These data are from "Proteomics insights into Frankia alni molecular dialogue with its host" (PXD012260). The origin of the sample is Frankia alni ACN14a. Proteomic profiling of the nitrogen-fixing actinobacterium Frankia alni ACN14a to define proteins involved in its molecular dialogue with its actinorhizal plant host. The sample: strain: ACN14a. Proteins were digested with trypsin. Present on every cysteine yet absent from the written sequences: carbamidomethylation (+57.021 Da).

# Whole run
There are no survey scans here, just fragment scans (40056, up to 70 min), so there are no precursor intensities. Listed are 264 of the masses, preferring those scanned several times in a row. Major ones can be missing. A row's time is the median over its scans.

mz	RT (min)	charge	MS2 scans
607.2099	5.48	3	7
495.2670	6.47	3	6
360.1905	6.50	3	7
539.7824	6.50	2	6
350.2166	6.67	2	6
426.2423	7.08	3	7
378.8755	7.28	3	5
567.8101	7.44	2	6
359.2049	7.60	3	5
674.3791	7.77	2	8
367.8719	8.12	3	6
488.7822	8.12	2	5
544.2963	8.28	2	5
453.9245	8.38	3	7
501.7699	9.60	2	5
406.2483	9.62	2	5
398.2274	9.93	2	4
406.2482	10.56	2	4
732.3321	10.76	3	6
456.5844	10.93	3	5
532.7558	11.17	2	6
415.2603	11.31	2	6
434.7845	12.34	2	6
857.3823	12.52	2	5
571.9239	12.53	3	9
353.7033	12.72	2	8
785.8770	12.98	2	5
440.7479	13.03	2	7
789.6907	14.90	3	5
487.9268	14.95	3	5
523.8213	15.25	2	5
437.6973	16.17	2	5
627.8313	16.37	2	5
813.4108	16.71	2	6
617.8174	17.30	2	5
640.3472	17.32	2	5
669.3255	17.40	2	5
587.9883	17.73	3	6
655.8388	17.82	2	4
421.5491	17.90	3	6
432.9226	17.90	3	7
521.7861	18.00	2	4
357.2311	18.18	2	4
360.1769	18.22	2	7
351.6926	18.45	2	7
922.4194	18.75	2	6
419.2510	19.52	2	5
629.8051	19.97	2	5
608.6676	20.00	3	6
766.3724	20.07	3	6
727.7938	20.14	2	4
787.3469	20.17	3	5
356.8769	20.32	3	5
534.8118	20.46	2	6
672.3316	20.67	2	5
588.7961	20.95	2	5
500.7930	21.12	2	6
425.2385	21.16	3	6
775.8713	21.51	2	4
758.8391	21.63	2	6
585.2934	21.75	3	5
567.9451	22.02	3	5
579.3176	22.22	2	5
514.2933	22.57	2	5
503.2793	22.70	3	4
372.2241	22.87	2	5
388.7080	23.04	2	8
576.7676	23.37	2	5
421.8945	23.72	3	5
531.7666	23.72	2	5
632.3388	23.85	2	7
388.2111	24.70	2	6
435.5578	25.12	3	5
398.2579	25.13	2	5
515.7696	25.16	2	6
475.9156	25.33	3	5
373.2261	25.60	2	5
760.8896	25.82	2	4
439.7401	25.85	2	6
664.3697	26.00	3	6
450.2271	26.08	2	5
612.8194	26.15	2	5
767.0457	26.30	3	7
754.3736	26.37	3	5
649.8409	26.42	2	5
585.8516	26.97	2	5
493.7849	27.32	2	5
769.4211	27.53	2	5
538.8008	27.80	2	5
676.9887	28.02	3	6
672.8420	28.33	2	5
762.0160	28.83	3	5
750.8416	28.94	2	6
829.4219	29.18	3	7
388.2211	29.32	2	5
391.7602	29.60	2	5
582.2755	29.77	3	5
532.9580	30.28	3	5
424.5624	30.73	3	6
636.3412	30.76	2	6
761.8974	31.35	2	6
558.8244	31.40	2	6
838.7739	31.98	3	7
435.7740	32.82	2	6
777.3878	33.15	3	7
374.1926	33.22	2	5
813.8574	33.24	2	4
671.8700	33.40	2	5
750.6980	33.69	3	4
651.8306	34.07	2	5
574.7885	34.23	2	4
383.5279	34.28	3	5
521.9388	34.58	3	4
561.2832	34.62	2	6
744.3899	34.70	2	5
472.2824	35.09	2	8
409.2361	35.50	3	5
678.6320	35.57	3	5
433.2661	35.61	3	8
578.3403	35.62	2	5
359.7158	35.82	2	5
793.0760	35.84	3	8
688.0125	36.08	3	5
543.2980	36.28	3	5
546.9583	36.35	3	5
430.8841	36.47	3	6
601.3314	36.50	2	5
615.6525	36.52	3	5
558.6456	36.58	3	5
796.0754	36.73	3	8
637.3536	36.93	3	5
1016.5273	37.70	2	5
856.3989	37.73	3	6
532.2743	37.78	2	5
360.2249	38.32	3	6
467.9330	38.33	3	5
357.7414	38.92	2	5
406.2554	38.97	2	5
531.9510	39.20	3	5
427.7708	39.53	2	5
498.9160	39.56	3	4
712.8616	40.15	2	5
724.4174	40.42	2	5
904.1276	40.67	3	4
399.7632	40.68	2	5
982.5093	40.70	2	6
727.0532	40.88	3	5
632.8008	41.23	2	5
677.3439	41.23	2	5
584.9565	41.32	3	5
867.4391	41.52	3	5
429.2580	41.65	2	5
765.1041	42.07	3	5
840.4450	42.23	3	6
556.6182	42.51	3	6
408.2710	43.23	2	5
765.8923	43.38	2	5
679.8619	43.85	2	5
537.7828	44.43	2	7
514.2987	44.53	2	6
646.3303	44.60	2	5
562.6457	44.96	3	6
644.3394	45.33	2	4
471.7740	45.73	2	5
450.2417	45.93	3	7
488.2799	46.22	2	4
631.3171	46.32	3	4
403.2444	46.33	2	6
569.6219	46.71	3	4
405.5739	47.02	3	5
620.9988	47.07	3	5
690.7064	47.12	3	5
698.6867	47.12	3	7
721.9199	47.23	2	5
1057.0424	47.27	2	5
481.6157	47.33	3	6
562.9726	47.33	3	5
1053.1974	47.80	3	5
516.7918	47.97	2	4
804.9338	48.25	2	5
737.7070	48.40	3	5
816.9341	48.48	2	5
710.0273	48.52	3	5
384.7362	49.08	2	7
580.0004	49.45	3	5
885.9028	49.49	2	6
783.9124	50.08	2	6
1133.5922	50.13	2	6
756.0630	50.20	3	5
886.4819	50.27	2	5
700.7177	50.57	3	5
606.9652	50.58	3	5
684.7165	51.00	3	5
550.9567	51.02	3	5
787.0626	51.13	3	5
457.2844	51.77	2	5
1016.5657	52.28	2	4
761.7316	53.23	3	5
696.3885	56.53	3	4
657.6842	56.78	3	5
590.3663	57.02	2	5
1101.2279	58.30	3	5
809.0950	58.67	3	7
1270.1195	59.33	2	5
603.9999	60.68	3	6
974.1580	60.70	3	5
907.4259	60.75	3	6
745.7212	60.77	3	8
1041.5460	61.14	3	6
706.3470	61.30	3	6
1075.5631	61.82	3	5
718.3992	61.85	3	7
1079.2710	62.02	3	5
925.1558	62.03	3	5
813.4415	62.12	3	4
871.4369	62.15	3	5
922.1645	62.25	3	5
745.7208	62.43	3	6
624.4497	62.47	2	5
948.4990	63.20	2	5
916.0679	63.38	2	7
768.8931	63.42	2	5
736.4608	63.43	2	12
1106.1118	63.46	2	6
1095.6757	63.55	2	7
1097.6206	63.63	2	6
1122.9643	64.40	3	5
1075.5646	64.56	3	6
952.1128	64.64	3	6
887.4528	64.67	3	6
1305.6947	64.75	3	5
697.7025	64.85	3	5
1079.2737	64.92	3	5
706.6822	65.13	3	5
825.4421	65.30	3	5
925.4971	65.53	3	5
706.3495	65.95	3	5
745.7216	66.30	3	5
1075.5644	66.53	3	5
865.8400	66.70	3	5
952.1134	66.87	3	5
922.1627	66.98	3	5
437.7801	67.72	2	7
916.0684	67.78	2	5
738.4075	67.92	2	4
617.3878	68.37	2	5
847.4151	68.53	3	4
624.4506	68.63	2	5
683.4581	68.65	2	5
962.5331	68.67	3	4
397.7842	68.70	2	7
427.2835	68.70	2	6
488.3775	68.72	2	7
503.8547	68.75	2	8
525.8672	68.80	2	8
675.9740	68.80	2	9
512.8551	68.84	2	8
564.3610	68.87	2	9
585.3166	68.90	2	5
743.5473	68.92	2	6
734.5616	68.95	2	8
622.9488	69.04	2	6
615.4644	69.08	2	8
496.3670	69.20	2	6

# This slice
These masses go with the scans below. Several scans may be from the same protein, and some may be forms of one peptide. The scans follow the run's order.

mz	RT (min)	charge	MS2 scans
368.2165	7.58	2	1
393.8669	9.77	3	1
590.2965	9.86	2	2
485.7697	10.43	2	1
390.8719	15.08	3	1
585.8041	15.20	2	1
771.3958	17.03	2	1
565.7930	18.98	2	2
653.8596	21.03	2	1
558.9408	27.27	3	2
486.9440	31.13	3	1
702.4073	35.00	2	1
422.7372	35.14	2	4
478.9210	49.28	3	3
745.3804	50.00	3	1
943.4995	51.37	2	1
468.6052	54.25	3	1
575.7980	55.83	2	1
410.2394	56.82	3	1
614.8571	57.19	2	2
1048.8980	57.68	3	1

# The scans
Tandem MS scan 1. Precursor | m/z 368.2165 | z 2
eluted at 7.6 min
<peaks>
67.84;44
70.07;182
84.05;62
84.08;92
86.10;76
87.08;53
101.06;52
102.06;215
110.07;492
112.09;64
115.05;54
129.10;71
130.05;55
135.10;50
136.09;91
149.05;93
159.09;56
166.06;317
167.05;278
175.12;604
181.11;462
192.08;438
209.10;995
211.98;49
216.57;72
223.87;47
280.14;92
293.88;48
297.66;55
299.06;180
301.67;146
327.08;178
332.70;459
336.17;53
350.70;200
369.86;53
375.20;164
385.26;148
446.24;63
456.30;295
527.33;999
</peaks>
Match: AHAAPLR (confidence 0.99)
Ion assignments: y5 527.33; b2 209.10; y1 175.12; Imm-H 110.07; a2 181.11; y6²⁺ 332.70; y4 456.30; Imm-P 70.07; y3 385.26; b3 280.14; Imm-L/I 86.10; Imm-R-NH3 112.09

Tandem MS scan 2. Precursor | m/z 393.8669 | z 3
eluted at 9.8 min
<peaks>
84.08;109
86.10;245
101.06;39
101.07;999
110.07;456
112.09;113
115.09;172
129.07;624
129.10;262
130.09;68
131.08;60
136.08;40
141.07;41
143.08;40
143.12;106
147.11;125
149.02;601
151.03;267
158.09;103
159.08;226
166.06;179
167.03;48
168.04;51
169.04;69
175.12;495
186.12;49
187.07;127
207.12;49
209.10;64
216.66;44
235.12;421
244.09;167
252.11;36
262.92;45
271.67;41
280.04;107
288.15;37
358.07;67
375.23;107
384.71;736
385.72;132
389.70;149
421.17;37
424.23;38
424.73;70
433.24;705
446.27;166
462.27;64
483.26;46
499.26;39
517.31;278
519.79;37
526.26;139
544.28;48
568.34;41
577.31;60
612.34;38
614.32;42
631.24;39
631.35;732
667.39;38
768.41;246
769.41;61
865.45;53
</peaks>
Match: GADAPHNAAVTR (confidence 0.99)
Ion assignments: a2 101.07; y7²⁺ 384.71; y6 631.35; y8²⁺ 433.24; b2 129.07; y1 175.12; Imm-H 110.07; internal-PH 235.12; y5 517.31; y7 768.41; internal-AD-CO 159.08; internal-AA-CO 115.09; b3 244.09; y4 446.27; y10²⁺ 526.26; internal-AD 187.07; Imm-R-NH3 112.09; y3 375.23; y1-NH3 158.09; y8-NH3²⁺ 424.73; y8 865.45; internal-PH-CO 207.12; y6-NH3 614.32; internal-AA 143.08; y8-H2O²⁺ 424.23; internal-HN 252.11

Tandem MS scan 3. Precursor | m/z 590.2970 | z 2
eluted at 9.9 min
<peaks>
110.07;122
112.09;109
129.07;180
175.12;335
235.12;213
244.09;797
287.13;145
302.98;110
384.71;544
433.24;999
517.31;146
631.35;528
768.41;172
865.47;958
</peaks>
The same neutral mass as scan 2, at another charge and at about the same time. Shared peaks include scan 2's b3, y1, y5, y6, y7, y7²⁺, y8 and y8²⁺.
Match: GADAPHNAAVTR (confidence 0.99)
Ion assignments: y8²⁺ 433.24; y8 865.47; b3 244.09; y7²⁺ 384.71; y6 631.35; y1 175.12; internal-PH 235.12; b2 129.07; y7 768.41; y5 517.31; Imm-H 110.07; Imm-R-NH3 112.09

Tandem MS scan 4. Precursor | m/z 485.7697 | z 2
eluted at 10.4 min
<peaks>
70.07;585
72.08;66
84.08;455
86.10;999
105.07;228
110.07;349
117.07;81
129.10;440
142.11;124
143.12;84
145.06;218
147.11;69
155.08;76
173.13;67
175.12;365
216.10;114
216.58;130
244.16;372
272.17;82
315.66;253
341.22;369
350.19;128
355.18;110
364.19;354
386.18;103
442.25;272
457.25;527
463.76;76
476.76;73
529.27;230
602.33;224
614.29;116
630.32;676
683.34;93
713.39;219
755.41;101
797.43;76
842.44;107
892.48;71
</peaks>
Match: SGIDRTPPK (confidence 0.98)
Ion assignments: Imm-L/I 86.10; b6 630.32; Imm-P 70.07; Imm-K-NH3 84.08; y1-H2O 129.10; y2 244.16; y3 341.22; b7²⁺ 364.19; y8²⁺ 442.25; b6²⁺ 315.66; b5 529.27; a6 602.33; y6 713.39; b2 145.06; b7-H2O²⁺ 355.18; a2 117.07; p-H2O²⁺ 476.76; y1 147.11

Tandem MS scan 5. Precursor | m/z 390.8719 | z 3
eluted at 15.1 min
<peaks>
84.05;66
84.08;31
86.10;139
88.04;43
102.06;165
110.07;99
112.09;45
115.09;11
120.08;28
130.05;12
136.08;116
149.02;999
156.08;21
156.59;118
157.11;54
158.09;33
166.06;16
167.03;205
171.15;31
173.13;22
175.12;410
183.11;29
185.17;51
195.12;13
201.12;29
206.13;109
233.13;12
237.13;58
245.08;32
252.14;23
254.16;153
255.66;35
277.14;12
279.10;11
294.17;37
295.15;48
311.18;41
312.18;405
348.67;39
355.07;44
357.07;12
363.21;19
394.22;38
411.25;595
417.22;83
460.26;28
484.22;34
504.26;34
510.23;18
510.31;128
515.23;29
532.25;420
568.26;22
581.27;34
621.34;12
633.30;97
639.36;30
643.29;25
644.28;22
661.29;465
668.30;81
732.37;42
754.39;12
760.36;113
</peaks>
Match: RPYDEVVHR (confidence 0.99)
Ion assignments: y3 411.25; b5 661.29; b4 532.25; y1 175.12; y2 312.18; Imm-E 102.06; b2 254.16; y4 510.31; y2²⁺ 156.59; Imm-Y 136.08; b6 760.36; y3²⁺ 206.13; Imm-H 110.07; a5 633.30; b3 417.22; Imm-E-H2O 84.05; b2-NH3 237.13; y1-H2O 157.11; y2-NH3 295.15; Imm-R-NH3 112.09; Imm-D 88.04; a6 732.37; y5-H2O²⁺ 311.18; y3-NH3 394.22; y2-H2O 294.17; y4²⁺ 255.66; a4 504.26; y1-NH3 158.09; internal-DE 245.08; y5 639.36; b4-NH3 515.23; b5-H2O 643.29; y6 754.39; y5-H2O 621.34; internal-YD 279.10

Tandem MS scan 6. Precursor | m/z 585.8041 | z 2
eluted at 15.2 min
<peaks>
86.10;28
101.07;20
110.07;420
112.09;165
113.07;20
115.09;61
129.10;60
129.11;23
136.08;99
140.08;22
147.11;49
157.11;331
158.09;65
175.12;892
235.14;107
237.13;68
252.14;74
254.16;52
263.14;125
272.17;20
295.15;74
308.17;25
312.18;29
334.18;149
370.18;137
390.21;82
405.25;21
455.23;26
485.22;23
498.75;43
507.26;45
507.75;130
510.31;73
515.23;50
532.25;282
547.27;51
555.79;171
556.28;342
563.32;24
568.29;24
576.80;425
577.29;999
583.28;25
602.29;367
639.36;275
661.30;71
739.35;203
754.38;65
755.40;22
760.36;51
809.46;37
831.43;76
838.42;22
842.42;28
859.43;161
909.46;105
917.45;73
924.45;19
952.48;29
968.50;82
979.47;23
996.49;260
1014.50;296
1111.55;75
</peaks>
The same neutral mass as scan 5, in a different charge state and at about the same time. The peaks in common include that scan's b4, b5, b6, y1, y2, y4, y5 and y6.
Match: RPYDEVVHR (confidence 0.99)
Ion assignments: p-NH3²⁺ 577.29; y1 175.12; p-H2O²⁺ 576.80; Imm-H 110.07; y1-H2O 157.11; y8 1014.50; b4 532.25; y5 639.36; b8 996.49; Imm-R-NH3 112.09; b7 859.43; y8²⁺ 507.75; Imm-Y 136.08; a8 968.50; a7 831.43; y2-NH3 295.15; y7 917.45; y4 510.31; b5 661.30; b2-NH3 237.13; y1-NH3 158.09; y6 754.38; b2 254.16; b6 760.36; b4-NH3 515.23; b8²⁺ 498.75; y2 312.18; b8-NH3 979.47; a1 129.11

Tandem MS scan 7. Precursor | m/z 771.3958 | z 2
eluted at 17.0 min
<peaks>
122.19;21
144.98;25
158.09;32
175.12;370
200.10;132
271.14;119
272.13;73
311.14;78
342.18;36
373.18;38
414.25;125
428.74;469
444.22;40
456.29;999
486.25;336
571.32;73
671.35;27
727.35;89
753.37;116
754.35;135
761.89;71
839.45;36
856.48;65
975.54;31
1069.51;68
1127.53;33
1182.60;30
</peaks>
Match: not identified

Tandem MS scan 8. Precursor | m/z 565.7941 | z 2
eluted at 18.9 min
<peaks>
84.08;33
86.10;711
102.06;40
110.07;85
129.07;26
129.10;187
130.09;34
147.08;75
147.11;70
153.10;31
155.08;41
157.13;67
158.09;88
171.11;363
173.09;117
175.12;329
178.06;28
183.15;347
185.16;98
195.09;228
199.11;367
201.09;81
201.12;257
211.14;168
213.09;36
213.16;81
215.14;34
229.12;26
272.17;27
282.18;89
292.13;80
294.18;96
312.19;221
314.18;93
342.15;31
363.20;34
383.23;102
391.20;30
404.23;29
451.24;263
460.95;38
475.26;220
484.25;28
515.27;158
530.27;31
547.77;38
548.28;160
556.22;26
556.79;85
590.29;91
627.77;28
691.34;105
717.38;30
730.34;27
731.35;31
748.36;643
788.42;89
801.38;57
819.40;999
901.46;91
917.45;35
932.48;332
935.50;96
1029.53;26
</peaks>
Match: TPIAGTDAAASR (confidence 0.99)
Ion assignments: y9 819.40; Imm-L/I 86.10; y8 748.36; b2 199.11; a2 171.11; internal-PI-CO 183.15; y10 932.48; y1 175.12; b3 312.19; y5 475.26; internal-PI 211.14; y11²⁺ 515.27; y7 691.34; b4 383.23; b3-H2O 294.18; y6 590.29; internal-PIA 282.18; y1-NH3 158.09; p-H2O²⁺ 556.79; y9-H2O 801.38; y4 404.23; y11 1029.53; internal-AG 129.07

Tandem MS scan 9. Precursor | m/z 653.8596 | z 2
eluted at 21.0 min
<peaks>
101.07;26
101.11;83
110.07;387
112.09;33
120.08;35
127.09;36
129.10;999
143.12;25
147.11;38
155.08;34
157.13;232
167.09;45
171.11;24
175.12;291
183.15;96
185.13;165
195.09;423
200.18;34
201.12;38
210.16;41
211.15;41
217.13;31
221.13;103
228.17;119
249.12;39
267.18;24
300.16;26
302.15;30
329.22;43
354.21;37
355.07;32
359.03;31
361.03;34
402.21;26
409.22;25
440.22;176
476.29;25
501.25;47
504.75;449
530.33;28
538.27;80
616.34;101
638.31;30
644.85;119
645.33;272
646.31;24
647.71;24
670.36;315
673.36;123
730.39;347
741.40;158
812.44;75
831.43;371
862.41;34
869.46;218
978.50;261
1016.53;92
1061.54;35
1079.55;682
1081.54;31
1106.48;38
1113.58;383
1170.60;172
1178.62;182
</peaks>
Match: KVTFTGGPATATR (confidence 0.99)
Ion assignments: y11 1079.55; y9 831.43; y8 730.39; y1 175.12; y10 978.50; y12 1178.62; y7 673.36; b2 228.17; p-H2O²⁺ 644.85; y6 616.34; a1 101.11; b3 329.22; b2-H2O 210.16; b2-NH3 211.15; Imm-F 120.08; y11-H2O 1061.54; a2 200.18; Imm-R-NH3 112.09; y6-NH3²⁺ 300.16; b4 476.29
Likely co-fragmented peptide: HGPFGAAPAAAGGAR (2+), giving b2 195.09; b7 638.31; y8 670.36; y9 741.40; y10 812.44; y11 869.46; y12 1016.53; y13 1113.58; y14 1170.60

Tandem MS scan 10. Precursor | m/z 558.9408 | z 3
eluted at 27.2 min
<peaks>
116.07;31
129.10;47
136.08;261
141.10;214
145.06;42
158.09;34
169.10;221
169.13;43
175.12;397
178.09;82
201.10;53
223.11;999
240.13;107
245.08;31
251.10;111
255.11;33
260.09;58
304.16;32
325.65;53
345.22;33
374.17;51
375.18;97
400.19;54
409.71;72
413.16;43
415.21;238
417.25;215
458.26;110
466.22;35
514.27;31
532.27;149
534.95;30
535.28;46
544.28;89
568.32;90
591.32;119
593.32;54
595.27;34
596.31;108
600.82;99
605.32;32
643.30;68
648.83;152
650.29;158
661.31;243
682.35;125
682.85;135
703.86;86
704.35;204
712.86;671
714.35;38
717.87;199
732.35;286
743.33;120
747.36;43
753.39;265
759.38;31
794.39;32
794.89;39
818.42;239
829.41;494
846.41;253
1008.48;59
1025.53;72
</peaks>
Match: SYQDRPVPAEDLER (confidence 0.99)
Ion assignments: a2 223.11; y12²⁺ 712.86; y7 829.41; y1 175.12; y6 732.35; Imm-Y 136.08; b7 846.41; y5 661.31; a7 818.42; y7²⁺ 415.21; internal-PA 169.10; y3 417.25; internal-PA-CO 141.10; y12-NH3²⁺ 704.35; b5 650.29; y11²⁺ 648.83; y4 532.27; y10²⁺ 591.32; b2 251.10; y12-H2O²⁺ 703.86; y9 1025.53; y5-H2O 643.30; internal-QDR 400.19; b5²⁺ 325.65; b6²⁺ 374.17; internal-PAED 413.16; y13²⁺ 13C 794.89; y1-NH3 158.09; y2 304.16; y13²⁺ 794.39; internal-ED 245.08

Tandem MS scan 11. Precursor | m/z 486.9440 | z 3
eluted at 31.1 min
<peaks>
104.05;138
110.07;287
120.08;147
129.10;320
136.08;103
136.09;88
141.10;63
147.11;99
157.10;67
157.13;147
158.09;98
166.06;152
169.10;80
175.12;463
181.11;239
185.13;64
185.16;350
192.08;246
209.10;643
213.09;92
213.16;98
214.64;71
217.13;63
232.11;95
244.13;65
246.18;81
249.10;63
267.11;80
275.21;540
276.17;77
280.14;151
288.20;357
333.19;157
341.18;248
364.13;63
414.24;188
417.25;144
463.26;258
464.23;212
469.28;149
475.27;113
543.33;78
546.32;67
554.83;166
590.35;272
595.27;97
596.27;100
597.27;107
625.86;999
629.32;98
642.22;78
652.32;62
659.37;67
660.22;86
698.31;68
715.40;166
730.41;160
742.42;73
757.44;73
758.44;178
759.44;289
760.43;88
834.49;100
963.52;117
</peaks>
Relative to scan 1, this peptide measures about 723.39 Da heavier. Shared peaks include that scan's b2, b3 and y1.
Match: AHAAPLRIPDEIR (confidence 0.99)
Ion assignments: y11²⁺ 625.86; b2 209.10; y1 175.12; y2 288.20; Imm-H 110.07; y10²⁺ 590.35; y12³⁺ 463.26; a2 181.11; y9²⁺ 554.83; b3 280.14; y3 417.25; y1-NH3 158.09; y5 629.32; y6 742.42; y9-NH3²⁺ 546.32
Likely co-fragmented peptide: EHDYDVTMMSAR (3+), giving b2 267.11; y3 333.19; y4 464.23; y5 595.27; b5 660.22

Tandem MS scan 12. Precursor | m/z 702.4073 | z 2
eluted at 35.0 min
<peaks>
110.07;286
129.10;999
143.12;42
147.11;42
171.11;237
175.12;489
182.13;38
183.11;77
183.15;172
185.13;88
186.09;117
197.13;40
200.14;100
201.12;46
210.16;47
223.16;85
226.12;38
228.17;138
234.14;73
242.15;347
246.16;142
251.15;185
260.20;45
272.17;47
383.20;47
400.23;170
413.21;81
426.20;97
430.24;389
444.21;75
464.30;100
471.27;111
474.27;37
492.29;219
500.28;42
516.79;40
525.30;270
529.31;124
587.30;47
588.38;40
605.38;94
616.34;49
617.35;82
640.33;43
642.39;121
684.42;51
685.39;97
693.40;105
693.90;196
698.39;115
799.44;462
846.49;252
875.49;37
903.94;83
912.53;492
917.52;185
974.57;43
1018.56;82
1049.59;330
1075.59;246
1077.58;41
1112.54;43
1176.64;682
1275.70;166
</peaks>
Match: KVTGTAGFLVPTGR (confidence 0.99)
Ion assignments: y12 1176.64; y1 175.12; y4 430.24; y8 846.49; y11 1075.59; p-NH3²⁺ 693.90; y9 917.52; y13 1275.70; b2 228.17; y5 529.31; y6 642.39; p-H2O²⁺ 693.40; y10 1018.56; y4-NH3 413.21; b2-H2O 210.16; b10 974.57; b9 875.49

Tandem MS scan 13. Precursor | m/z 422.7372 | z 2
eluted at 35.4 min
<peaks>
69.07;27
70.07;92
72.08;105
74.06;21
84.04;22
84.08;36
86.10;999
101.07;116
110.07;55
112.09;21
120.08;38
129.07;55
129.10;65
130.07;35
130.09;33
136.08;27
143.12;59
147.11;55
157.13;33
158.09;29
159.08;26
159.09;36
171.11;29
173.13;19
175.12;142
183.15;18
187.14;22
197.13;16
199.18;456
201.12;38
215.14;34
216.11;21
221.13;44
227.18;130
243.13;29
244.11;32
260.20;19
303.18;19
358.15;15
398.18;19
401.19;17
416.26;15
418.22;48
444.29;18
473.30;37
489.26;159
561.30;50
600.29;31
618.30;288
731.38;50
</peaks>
Match: ILEAGWR (confidence 0.99)
Ion assignments: Imm-L/I 86.10; a2 199.18; y5 618.30; y4 489.26; y1 175.12; b2 227.18; internal-AG-CO 101.07; internal-AG 129.07; y6 731.38; y3 418.22; Imm-W 159.09; internal-LE-CO 215.14; internal-GW 244.11; y5-H2O 600.29; y1-NH3 158.09; internal-LE 243.13; Imm-E-H2O 84.04; internal-GW-CO 216.11; Imm-R-NH3 112.09; y3-NH3 401.19

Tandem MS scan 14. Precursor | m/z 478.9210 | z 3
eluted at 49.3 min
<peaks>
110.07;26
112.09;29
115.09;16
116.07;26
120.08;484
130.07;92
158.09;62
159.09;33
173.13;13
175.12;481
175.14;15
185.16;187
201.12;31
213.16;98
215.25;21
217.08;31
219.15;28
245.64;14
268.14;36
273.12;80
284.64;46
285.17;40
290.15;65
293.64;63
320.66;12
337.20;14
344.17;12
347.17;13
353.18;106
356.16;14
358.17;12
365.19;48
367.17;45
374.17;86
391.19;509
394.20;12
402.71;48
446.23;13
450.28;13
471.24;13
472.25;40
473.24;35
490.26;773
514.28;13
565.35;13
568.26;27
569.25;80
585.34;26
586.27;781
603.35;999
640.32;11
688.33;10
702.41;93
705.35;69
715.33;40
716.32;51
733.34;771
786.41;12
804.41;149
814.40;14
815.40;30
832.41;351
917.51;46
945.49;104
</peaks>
Match: QRWDFVLVTDR (confidence 0.99)
Ion assignments: y5 603.35; b4 586.27; y4 490.26; b5 733.34; y3 391.19; Imm-F 120.08; y1 175.12; b6 832.41; internal-VL-CO 185.16; a6 804.41; b7 945.49; internal-VL 213.16; y6 702.41; y3-NH3 374.17; y2-NH3 273.12; b4-NH3 569.25; a5 705.35; y2 290.15; b4²⁺ 293.64; y1-NH3 158.09; b5-NH3 716.32; b4-H2O²⁺ 284.64; b5²⁺ 367.17; b2 285.17; y4-H2O 472.25; b5-H2O 715.33; b2-NH3 268.14; Imm-W 159.09; internal-VT 201.12; internal-TD 217.08; Imm-R-NH3 112.09; y5-H2O 585.34; y4²⁺ 245.64; b6-H2O 814.40; internal-VT-CO 173.13; b3 471.24; b5-H2O²⁺ 358.17

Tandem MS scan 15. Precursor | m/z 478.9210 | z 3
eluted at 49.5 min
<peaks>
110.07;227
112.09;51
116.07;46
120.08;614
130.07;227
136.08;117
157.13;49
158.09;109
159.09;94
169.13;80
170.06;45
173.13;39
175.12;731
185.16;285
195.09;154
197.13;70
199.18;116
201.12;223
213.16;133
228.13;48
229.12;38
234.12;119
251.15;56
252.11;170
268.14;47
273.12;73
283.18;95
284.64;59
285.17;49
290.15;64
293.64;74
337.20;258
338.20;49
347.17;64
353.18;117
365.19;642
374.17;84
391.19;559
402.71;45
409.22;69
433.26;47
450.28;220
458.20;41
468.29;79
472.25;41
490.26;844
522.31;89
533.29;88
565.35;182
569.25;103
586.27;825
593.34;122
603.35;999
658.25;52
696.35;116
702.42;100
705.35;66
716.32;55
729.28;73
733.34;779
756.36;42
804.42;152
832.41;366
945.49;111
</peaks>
The same precursor as scan 14 and at about the same time. The peaks in common include scan 14's b6, b7, y1, y2, y3, y4, y5 and y6.
Match: QRWDFVLVTDR (confidence 0.99)
Ion assignments: y5 603.35; y4 490.26; b4 586.27; b5 733.34; y1 175.12; Imm-F 120.08; y3 391.19; b6 832.41; internal-VL-CO 185.16; internal-VT 201.12; a6 804.42; internal-VL 213.16; b7 945.49; y1-NH3 158.09; b4-NH3 569.25; y6 702.42; Imm-W 159.09; y3-NH3 374.17; b4²⁺ 293.64; y2-NH3 273.12; a5 705.35; y2 290.15; b4-H2O²⁺ 284.64; b5-NH3 716.32; Imm-R-NH3 112.09; b2 285.17; b2-NH3 268.14; y4-H2O 472.25; internal-VT-CO 173.13

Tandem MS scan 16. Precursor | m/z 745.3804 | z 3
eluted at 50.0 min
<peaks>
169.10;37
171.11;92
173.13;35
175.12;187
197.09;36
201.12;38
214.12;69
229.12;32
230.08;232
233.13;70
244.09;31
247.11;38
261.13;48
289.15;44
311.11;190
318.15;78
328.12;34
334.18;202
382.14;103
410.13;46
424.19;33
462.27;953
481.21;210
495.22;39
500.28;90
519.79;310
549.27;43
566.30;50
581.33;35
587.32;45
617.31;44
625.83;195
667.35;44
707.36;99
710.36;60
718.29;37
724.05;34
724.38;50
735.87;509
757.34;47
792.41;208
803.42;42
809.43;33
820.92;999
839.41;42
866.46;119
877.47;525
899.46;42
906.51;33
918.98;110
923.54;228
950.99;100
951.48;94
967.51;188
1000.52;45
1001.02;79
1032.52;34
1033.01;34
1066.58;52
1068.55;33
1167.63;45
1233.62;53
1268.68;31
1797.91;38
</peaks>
Match: VAYM(ox)IGLGYPDDGPLRPVER (confidence 0.99)
Ion assignments: y15²⁺ 820.92; y8²⁺ 462.27; y16²⁺ 877.47; y13²⁺ 735.87; y9²⁺ 519.79; y8 923.54; b4 481.21; y14²⁺ 792.41; b3 334.18; y11²⁺ 625.83; internal-YM(ox) 311.11; y1 175.12; y17-CH4SO²⁺ 918.98; internal-AYM(ox) 382.14; y17²⁺ 950.99; y12²⁺ 707.36; b2 171.11; y4 500.28; y18-CH4SO²⁺ 13C 1001.02; internal-M(ox)IG 318.15; internal-M(ox)I-CO 233.13; y11-NH3 1233.62; p-CH4SO³⁺ 13C 724.38; internal-M(ox)I 261.13; b6-CH4SO 587.32; y18-CH4SO²⁺ 1000.52; y11-NH3²⁺ 617.31; b8-H2O 803.42; internal-AYM(ox)I 495.22; internal-VE-CO 201.12; p-CH4SO³⁺ 724.05; internal-PDD 328.12; y18²⁺ 1032.52; internal-YM(ox)I 424.19; y8-NH3 906.51; internal-VE 229.12

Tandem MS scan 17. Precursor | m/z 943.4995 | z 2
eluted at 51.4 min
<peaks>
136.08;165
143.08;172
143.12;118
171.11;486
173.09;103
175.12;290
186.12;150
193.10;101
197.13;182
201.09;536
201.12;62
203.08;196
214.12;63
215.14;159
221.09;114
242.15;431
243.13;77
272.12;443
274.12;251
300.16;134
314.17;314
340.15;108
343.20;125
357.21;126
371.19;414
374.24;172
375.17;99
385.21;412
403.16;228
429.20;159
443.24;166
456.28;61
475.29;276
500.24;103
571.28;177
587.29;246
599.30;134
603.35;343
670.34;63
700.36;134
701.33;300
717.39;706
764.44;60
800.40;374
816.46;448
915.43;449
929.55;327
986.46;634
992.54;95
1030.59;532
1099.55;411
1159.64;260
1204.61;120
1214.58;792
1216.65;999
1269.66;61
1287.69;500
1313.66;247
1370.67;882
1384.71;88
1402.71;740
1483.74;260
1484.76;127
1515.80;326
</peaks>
Match: VAAELDAGETLVNGATNLK (confidence 0.99)
Ion assignments: y12 1216.65; y14 1402.71; y7 717.39; internal-AE 201.09; y10 1030.59; y13 1287.69; b2 171.11; y8 816.46; internal-AAE 272.12; b3 242.15; b4 371.19; internal-AAEL 385.21; y6 603.35; y9 929.55; y15 1515.80; internal-AEL 314.17; y4 475.29; y11 1159.64; internal-TL-H2O 197.13; internal-AA 143.08; y3 374.24; internal-AELD 429.20; internal-TL 215.14; internal-VN-CO 186.12; internal-LDA 300.16; b6 599.30; y7-NH3 700.36; y3-NH3 357.21; a4 343.20; a2 143.12; internal-AT 173.09; y14-H2O 1384.71; internal-EL 243.13; internal-VN 214.12; b7 670.34

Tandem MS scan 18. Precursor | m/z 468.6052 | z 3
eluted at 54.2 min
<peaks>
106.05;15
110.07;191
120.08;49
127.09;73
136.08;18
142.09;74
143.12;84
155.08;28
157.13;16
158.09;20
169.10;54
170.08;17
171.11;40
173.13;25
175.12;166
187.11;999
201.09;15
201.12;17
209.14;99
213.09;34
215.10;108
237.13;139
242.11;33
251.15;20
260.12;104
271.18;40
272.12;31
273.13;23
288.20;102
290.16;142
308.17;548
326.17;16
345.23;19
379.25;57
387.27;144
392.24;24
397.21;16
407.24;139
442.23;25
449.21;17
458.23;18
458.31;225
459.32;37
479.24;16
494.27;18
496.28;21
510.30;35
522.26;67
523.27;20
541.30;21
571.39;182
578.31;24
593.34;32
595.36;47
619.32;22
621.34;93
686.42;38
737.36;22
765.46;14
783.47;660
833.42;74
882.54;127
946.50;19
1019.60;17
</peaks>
Match: DVGIHVPDIAVLR (confidence 0.99)
Ion assignments: a2 187.11; y7 783.47; internal-GIH 308.17; y4 458.31; Imm-H 110.07; y5 571.39; y1 175.12; y3 387.27; internal-HV 237.13; internal-VGIH 407.24; y8 882.54; b2 215.10; y2 288.20; internal-HV-CO 209.14; b6 621.34; internal-GI-CO 143.12; b8 833.42; b5 522.26; y11²⁺ 595.36; internal-GI 171.11; y2-NH3 271.18; y6 686.42; y9²⁺ 510.30; internal-PD 213.09; a6 593.34; b3 272.12; y7²⁺ 392.24; internal-PDIAV 496.28; internal-IH 251.15; y1-NH3 158.09; b9 946.50; a5 494.27; internal-HVPD 449.21; y9 1019.60; internal-PDIA 397.21; internal-PDI 326.17; y7-H2O 765.46

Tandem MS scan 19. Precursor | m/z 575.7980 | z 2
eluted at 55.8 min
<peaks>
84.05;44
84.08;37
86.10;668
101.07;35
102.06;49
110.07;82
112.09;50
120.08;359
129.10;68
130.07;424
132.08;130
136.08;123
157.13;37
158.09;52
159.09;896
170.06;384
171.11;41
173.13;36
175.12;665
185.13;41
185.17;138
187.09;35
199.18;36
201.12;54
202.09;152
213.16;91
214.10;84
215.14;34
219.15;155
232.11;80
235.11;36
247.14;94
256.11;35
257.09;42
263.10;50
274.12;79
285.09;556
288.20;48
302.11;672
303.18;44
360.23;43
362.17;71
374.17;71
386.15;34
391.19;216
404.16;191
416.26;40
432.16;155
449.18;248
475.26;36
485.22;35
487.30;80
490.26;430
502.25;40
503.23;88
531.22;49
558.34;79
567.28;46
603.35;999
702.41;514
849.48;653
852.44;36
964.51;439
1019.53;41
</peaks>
Relative to scan 14, the neutral mass is about 284.16 Da lighter. The peaks in common include scan 14's y1, y3, y4, y5 and y6. Moved by the same mass: that scan's b4 to 302.11 (b2 here), b5 to 449.18 (b3 here).
Match: WDFVLVTDR (confidence 0.99)
Ion assignments: y5 603.35; Imm-W 159.09; b2 302.11; Imm-L/I 86.10; y1 175.12; y7 849.48; y6 702.41; y8 964.51; y4 490.26; Imm-F 120.08; b3 449.18; y3 391.19; internal-FV-CO 219.15; internal-VL-CO 185.17; internal-FV 247.14; internal-VL 213.16; a2 274.12; y3-NH3 374.17; internal-DFV 362.17; internal-VT 201.12; y1-NH3 158.09; internal-DF 263.10; Imm-R-NH3 112.09; p-NH3²⁺ 567.28; internal-FVL 360.23; internal-VT-CO 173.13; internal-DFVL 475.26; internal-DF-CO 235.11

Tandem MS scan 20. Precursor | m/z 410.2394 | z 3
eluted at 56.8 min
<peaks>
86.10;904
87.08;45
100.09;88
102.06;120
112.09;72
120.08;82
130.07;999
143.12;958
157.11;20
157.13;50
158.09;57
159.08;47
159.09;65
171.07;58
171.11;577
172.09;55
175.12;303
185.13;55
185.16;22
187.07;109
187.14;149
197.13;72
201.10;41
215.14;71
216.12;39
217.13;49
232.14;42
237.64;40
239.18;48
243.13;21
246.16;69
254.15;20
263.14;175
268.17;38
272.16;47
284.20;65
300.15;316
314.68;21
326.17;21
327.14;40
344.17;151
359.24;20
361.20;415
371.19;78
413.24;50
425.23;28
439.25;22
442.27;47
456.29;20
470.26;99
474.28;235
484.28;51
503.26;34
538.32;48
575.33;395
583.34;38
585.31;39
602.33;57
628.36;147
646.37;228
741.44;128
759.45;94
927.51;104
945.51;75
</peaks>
Match: AVLGELATIWR (confidence 0.99)
Ion assignments: a2 143.12; Imm-L/I 86.10; b2 171.11; y2 361.20; y4 575.33; internal-LGE 300.15; y1 175.12; y3 474.28; y5 646.37; y2-NH3 344.17; internal-TI-CO 187.14; y5-H2O 628.36; y6-H2O 741.44; Imm-E 102.06; internal-GE 187.07; y8-H2O 927.51; b5 470.26; y6 759.45; y8 945.51; Imm-R-NH3 112.09; internal-TI-H2O 197.13; internal-TI 215.14; b3 284.20; Imm-W 159.09; y1-NH3 158.09; internal-LA 185.13; internal-LA-CO 157.13; internal-LGEL 413.24; a5 442.27; internal-GE-CO 159.08; y3²⁺ 237.64; b6 583.34; internal-EL 243.13; y5-H2O²⁺ 314.68; y1-H2O 157.11

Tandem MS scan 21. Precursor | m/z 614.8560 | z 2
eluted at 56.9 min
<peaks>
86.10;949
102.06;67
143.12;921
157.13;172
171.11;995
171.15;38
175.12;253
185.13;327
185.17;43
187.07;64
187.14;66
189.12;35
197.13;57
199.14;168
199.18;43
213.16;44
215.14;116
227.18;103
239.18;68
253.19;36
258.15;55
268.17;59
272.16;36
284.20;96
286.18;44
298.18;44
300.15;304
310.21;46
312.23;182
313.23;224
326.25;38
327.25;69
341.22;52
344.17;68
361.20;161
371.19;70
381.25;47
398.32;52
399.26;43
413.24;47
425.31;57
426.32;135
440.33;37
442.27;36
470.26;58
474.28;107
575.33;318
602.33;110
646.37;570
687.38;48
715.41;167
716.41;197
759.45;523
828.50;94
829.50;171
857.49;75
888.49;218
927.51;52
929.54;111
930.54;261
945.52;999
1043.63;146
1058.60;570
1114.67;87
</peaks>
The same neutral mass as scan 20, at another charge and at about the same time. The peaks in common include scan 20's b5, y1, y2, y3, y4, y5, y6 and y8.
Match: AVLGELATIWR (confidence 0.99)
Ion assignments: y8 945.52; b2 171.11; Imm-L/I 86.10; a2 143.12; y5 646.37; y9 1058.60; y6 759.45; y4 575.33; internal-LGE 300.15; y1 175.12; y7 888.49; y2 361.20; internal-TI 215.14; y3 474.28; b3 284.20; internal-GELA 371.19; y2-NH3 344.17; Imm-E 102.06; internal-TI-CO 187.14; internal-GE 187.07; internal-LAT-H2O 268.17; b5 470.26; internal-TI-H2O 197.13; b4 341.22; y8-H2O 927.51; internal-LGEL 413.24; internal-LAT 286.18; internal-VL 213.16; internal-VL-CO 185.17; a5 442.27
Likely co-fragmented peptide: IALTLLNELAR (2+), giving b2 185.13; b4 399.26; y5 602.33; y6 715.41; y7 828.50; y8 929.54

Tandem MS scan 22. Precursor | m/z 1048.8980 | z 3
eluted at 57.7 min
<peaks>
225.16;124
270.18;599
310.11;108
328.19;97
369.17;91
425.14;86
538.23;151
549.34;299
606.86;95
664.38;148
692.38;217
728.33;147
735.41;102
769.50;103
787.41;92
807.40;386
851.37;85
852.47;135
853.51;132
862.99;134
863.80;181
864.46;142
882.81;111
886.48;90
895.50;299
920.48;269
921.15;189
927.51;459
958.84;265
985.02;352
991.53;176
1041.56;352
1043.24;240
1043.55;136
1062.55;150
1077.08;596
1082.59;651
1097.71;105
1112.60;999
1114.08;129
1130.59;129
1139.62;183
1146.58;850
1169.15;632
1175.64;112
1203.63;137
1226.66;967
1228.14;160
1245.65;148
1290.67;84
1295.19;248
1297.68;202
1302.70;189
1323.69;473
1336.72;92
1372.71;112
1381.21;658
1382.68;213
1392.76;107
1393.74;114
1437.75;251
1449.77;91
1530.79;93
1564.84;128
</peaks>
Match: AVVIDGHDIAAIDEALAGAEDATRPTVILAR selected as M+1 (confidence 0.90)
Ion assignments: y22²⁺ 1112.60; y24²⁺ 1226.66; y27²⁺ 1381.21; y23²⁺ 1169.15; b3 270.18; y21²⁺ 1077.08; y26²⁺ 1323.69; y18²⁺ 927.51; b8 807.40; y19²⁺ 985.02; y20²⁺ 1041.56; y10²⁺ 549.34; b9 920.48; y28³⁺ 958.84; y28²⁺ 1437.75; y25²⁺ 1295.19; b7 692.38; b10 991.53; b11 1062.55; a7 664.38; y17²⁺ 862.99; b12 1175.64; y27-NH3²⁺ 1372.71; internal-DGH 310.11; y7 769.50; y14²⁺ 735.41; internal-VID 328.19; y11²⁺ 606.86; b29²⁺ 1449.77; internal-DGHD 425.14; b13 1290.67

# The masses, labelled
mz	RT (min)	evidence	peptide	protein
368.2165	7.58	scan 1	AHAAPLR	trpD
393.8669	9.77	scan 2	GADAPHNAAVTR	trpD
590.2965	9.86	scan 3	GADAPHNAAVTR	trpD
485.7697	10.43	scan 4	SGIDRTPPK	Aldehyde dehydrogenase (Aldehyde dehydrogenase [NAD+]) (Q0RLR4)
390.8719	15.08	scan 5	RPYDEVVHR	NADH dehydrogenase/NAD(P)H nitroreductase (Q0RN18)
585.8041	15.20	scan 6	RPYDEVVHR	NADH dehydrogenase/NAD(P)H nitroreductase (Q0RN18)
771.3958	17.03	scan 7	unknown	-
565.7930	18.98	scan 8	TPIAGTDAAASR	DNA hydrolase (Q0RTB5)
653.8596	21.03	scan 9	KVTFTGGPATATR	Aldehyde dehydrogenase (Aldehyde dehydrogenase [NAD+]) (Q0RLR4)
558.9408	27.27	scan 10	SYQDRPVPAEDLER	NADH dehydrogenase/NAD(P)H nitroreductase (Q0RN18)
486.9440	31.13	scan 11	AHAAPLRIPDEIR	trpD
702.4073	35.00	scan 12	KVTGTAGFLVPTGR	DNA hydrolase (Q0RTB5)
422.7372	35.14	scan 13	ILEAGWR	NADH dehydrogenase/NAD(P)H nitroreductase (Q0RN18)
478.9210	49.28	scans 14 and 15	QRWDFVLVTDR	NADH dehydrogenase/NAD(P)H nitroreductase (Q0RN18)
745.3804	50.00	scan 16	VAYM(ox)IGLGYPDDGPLRPVER	NADH dehydrogenase/NAD(P)H nitroreductase (Q0RN18)
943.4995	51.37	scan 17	VAAELDAGETLVNGATNLK	Aldehyde dehydrogenase (Aldehyde dehydrogenase [NAD+]) (Q0RLR4)
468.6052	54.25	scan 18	DVGIHVPDIAVLR	trpD
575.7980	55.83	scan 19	WDFVLVTDR	NADH dehydrogenase/NAD(P)H nitroreductase (Q0RN18)
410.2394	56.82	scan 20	AVLGELATIWR	NADH dehydrogenase/NAD(P)H nitroreductase (Q0RN18)
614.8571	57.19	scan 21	AVLGELATIWR	NADH dehydrogenase/NAD(P)H nitroreductase (Q0RN18)
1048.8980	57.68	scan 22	AVVIDGHDIAAIDEALAGAEDATRPTVILAR selected as M+1	tktB

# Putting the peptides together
- Scans 1, 2, 3, 11 and 18: 4 peptides of Anthranilate phosphoribosyltransferase (trpD, Q0RFI3). These scans cover residues 65-77 and 270-294 of its 369 residues.
- Scans 4, 9 and 17: 3 peptides of Aldehyde dehydrogenase (Aldehyde dehydrogenase [NAD+]) (FRAAL2896, Q0RLR4). These scans cover residues 2-10, 228-240 and 430-448 of its 483 residues.
- Scans 5, 6, 10, 13, 14, 15, 16, 19, 20 and 21: 7 peptides of NADH dehydrogenase/NAD(P)H nitroreductase (FRAAL2428, Q0RN18). These scans cover residues 15-35, 43-64, 137-156 and 160-168 of its 171 residues.
- Scans 8 and 12: 2 peptides of DNA hydrolase (FRAAL0511, Q0RTB5). These scans cover residues 155-166 and 237-250 of its 283 residues.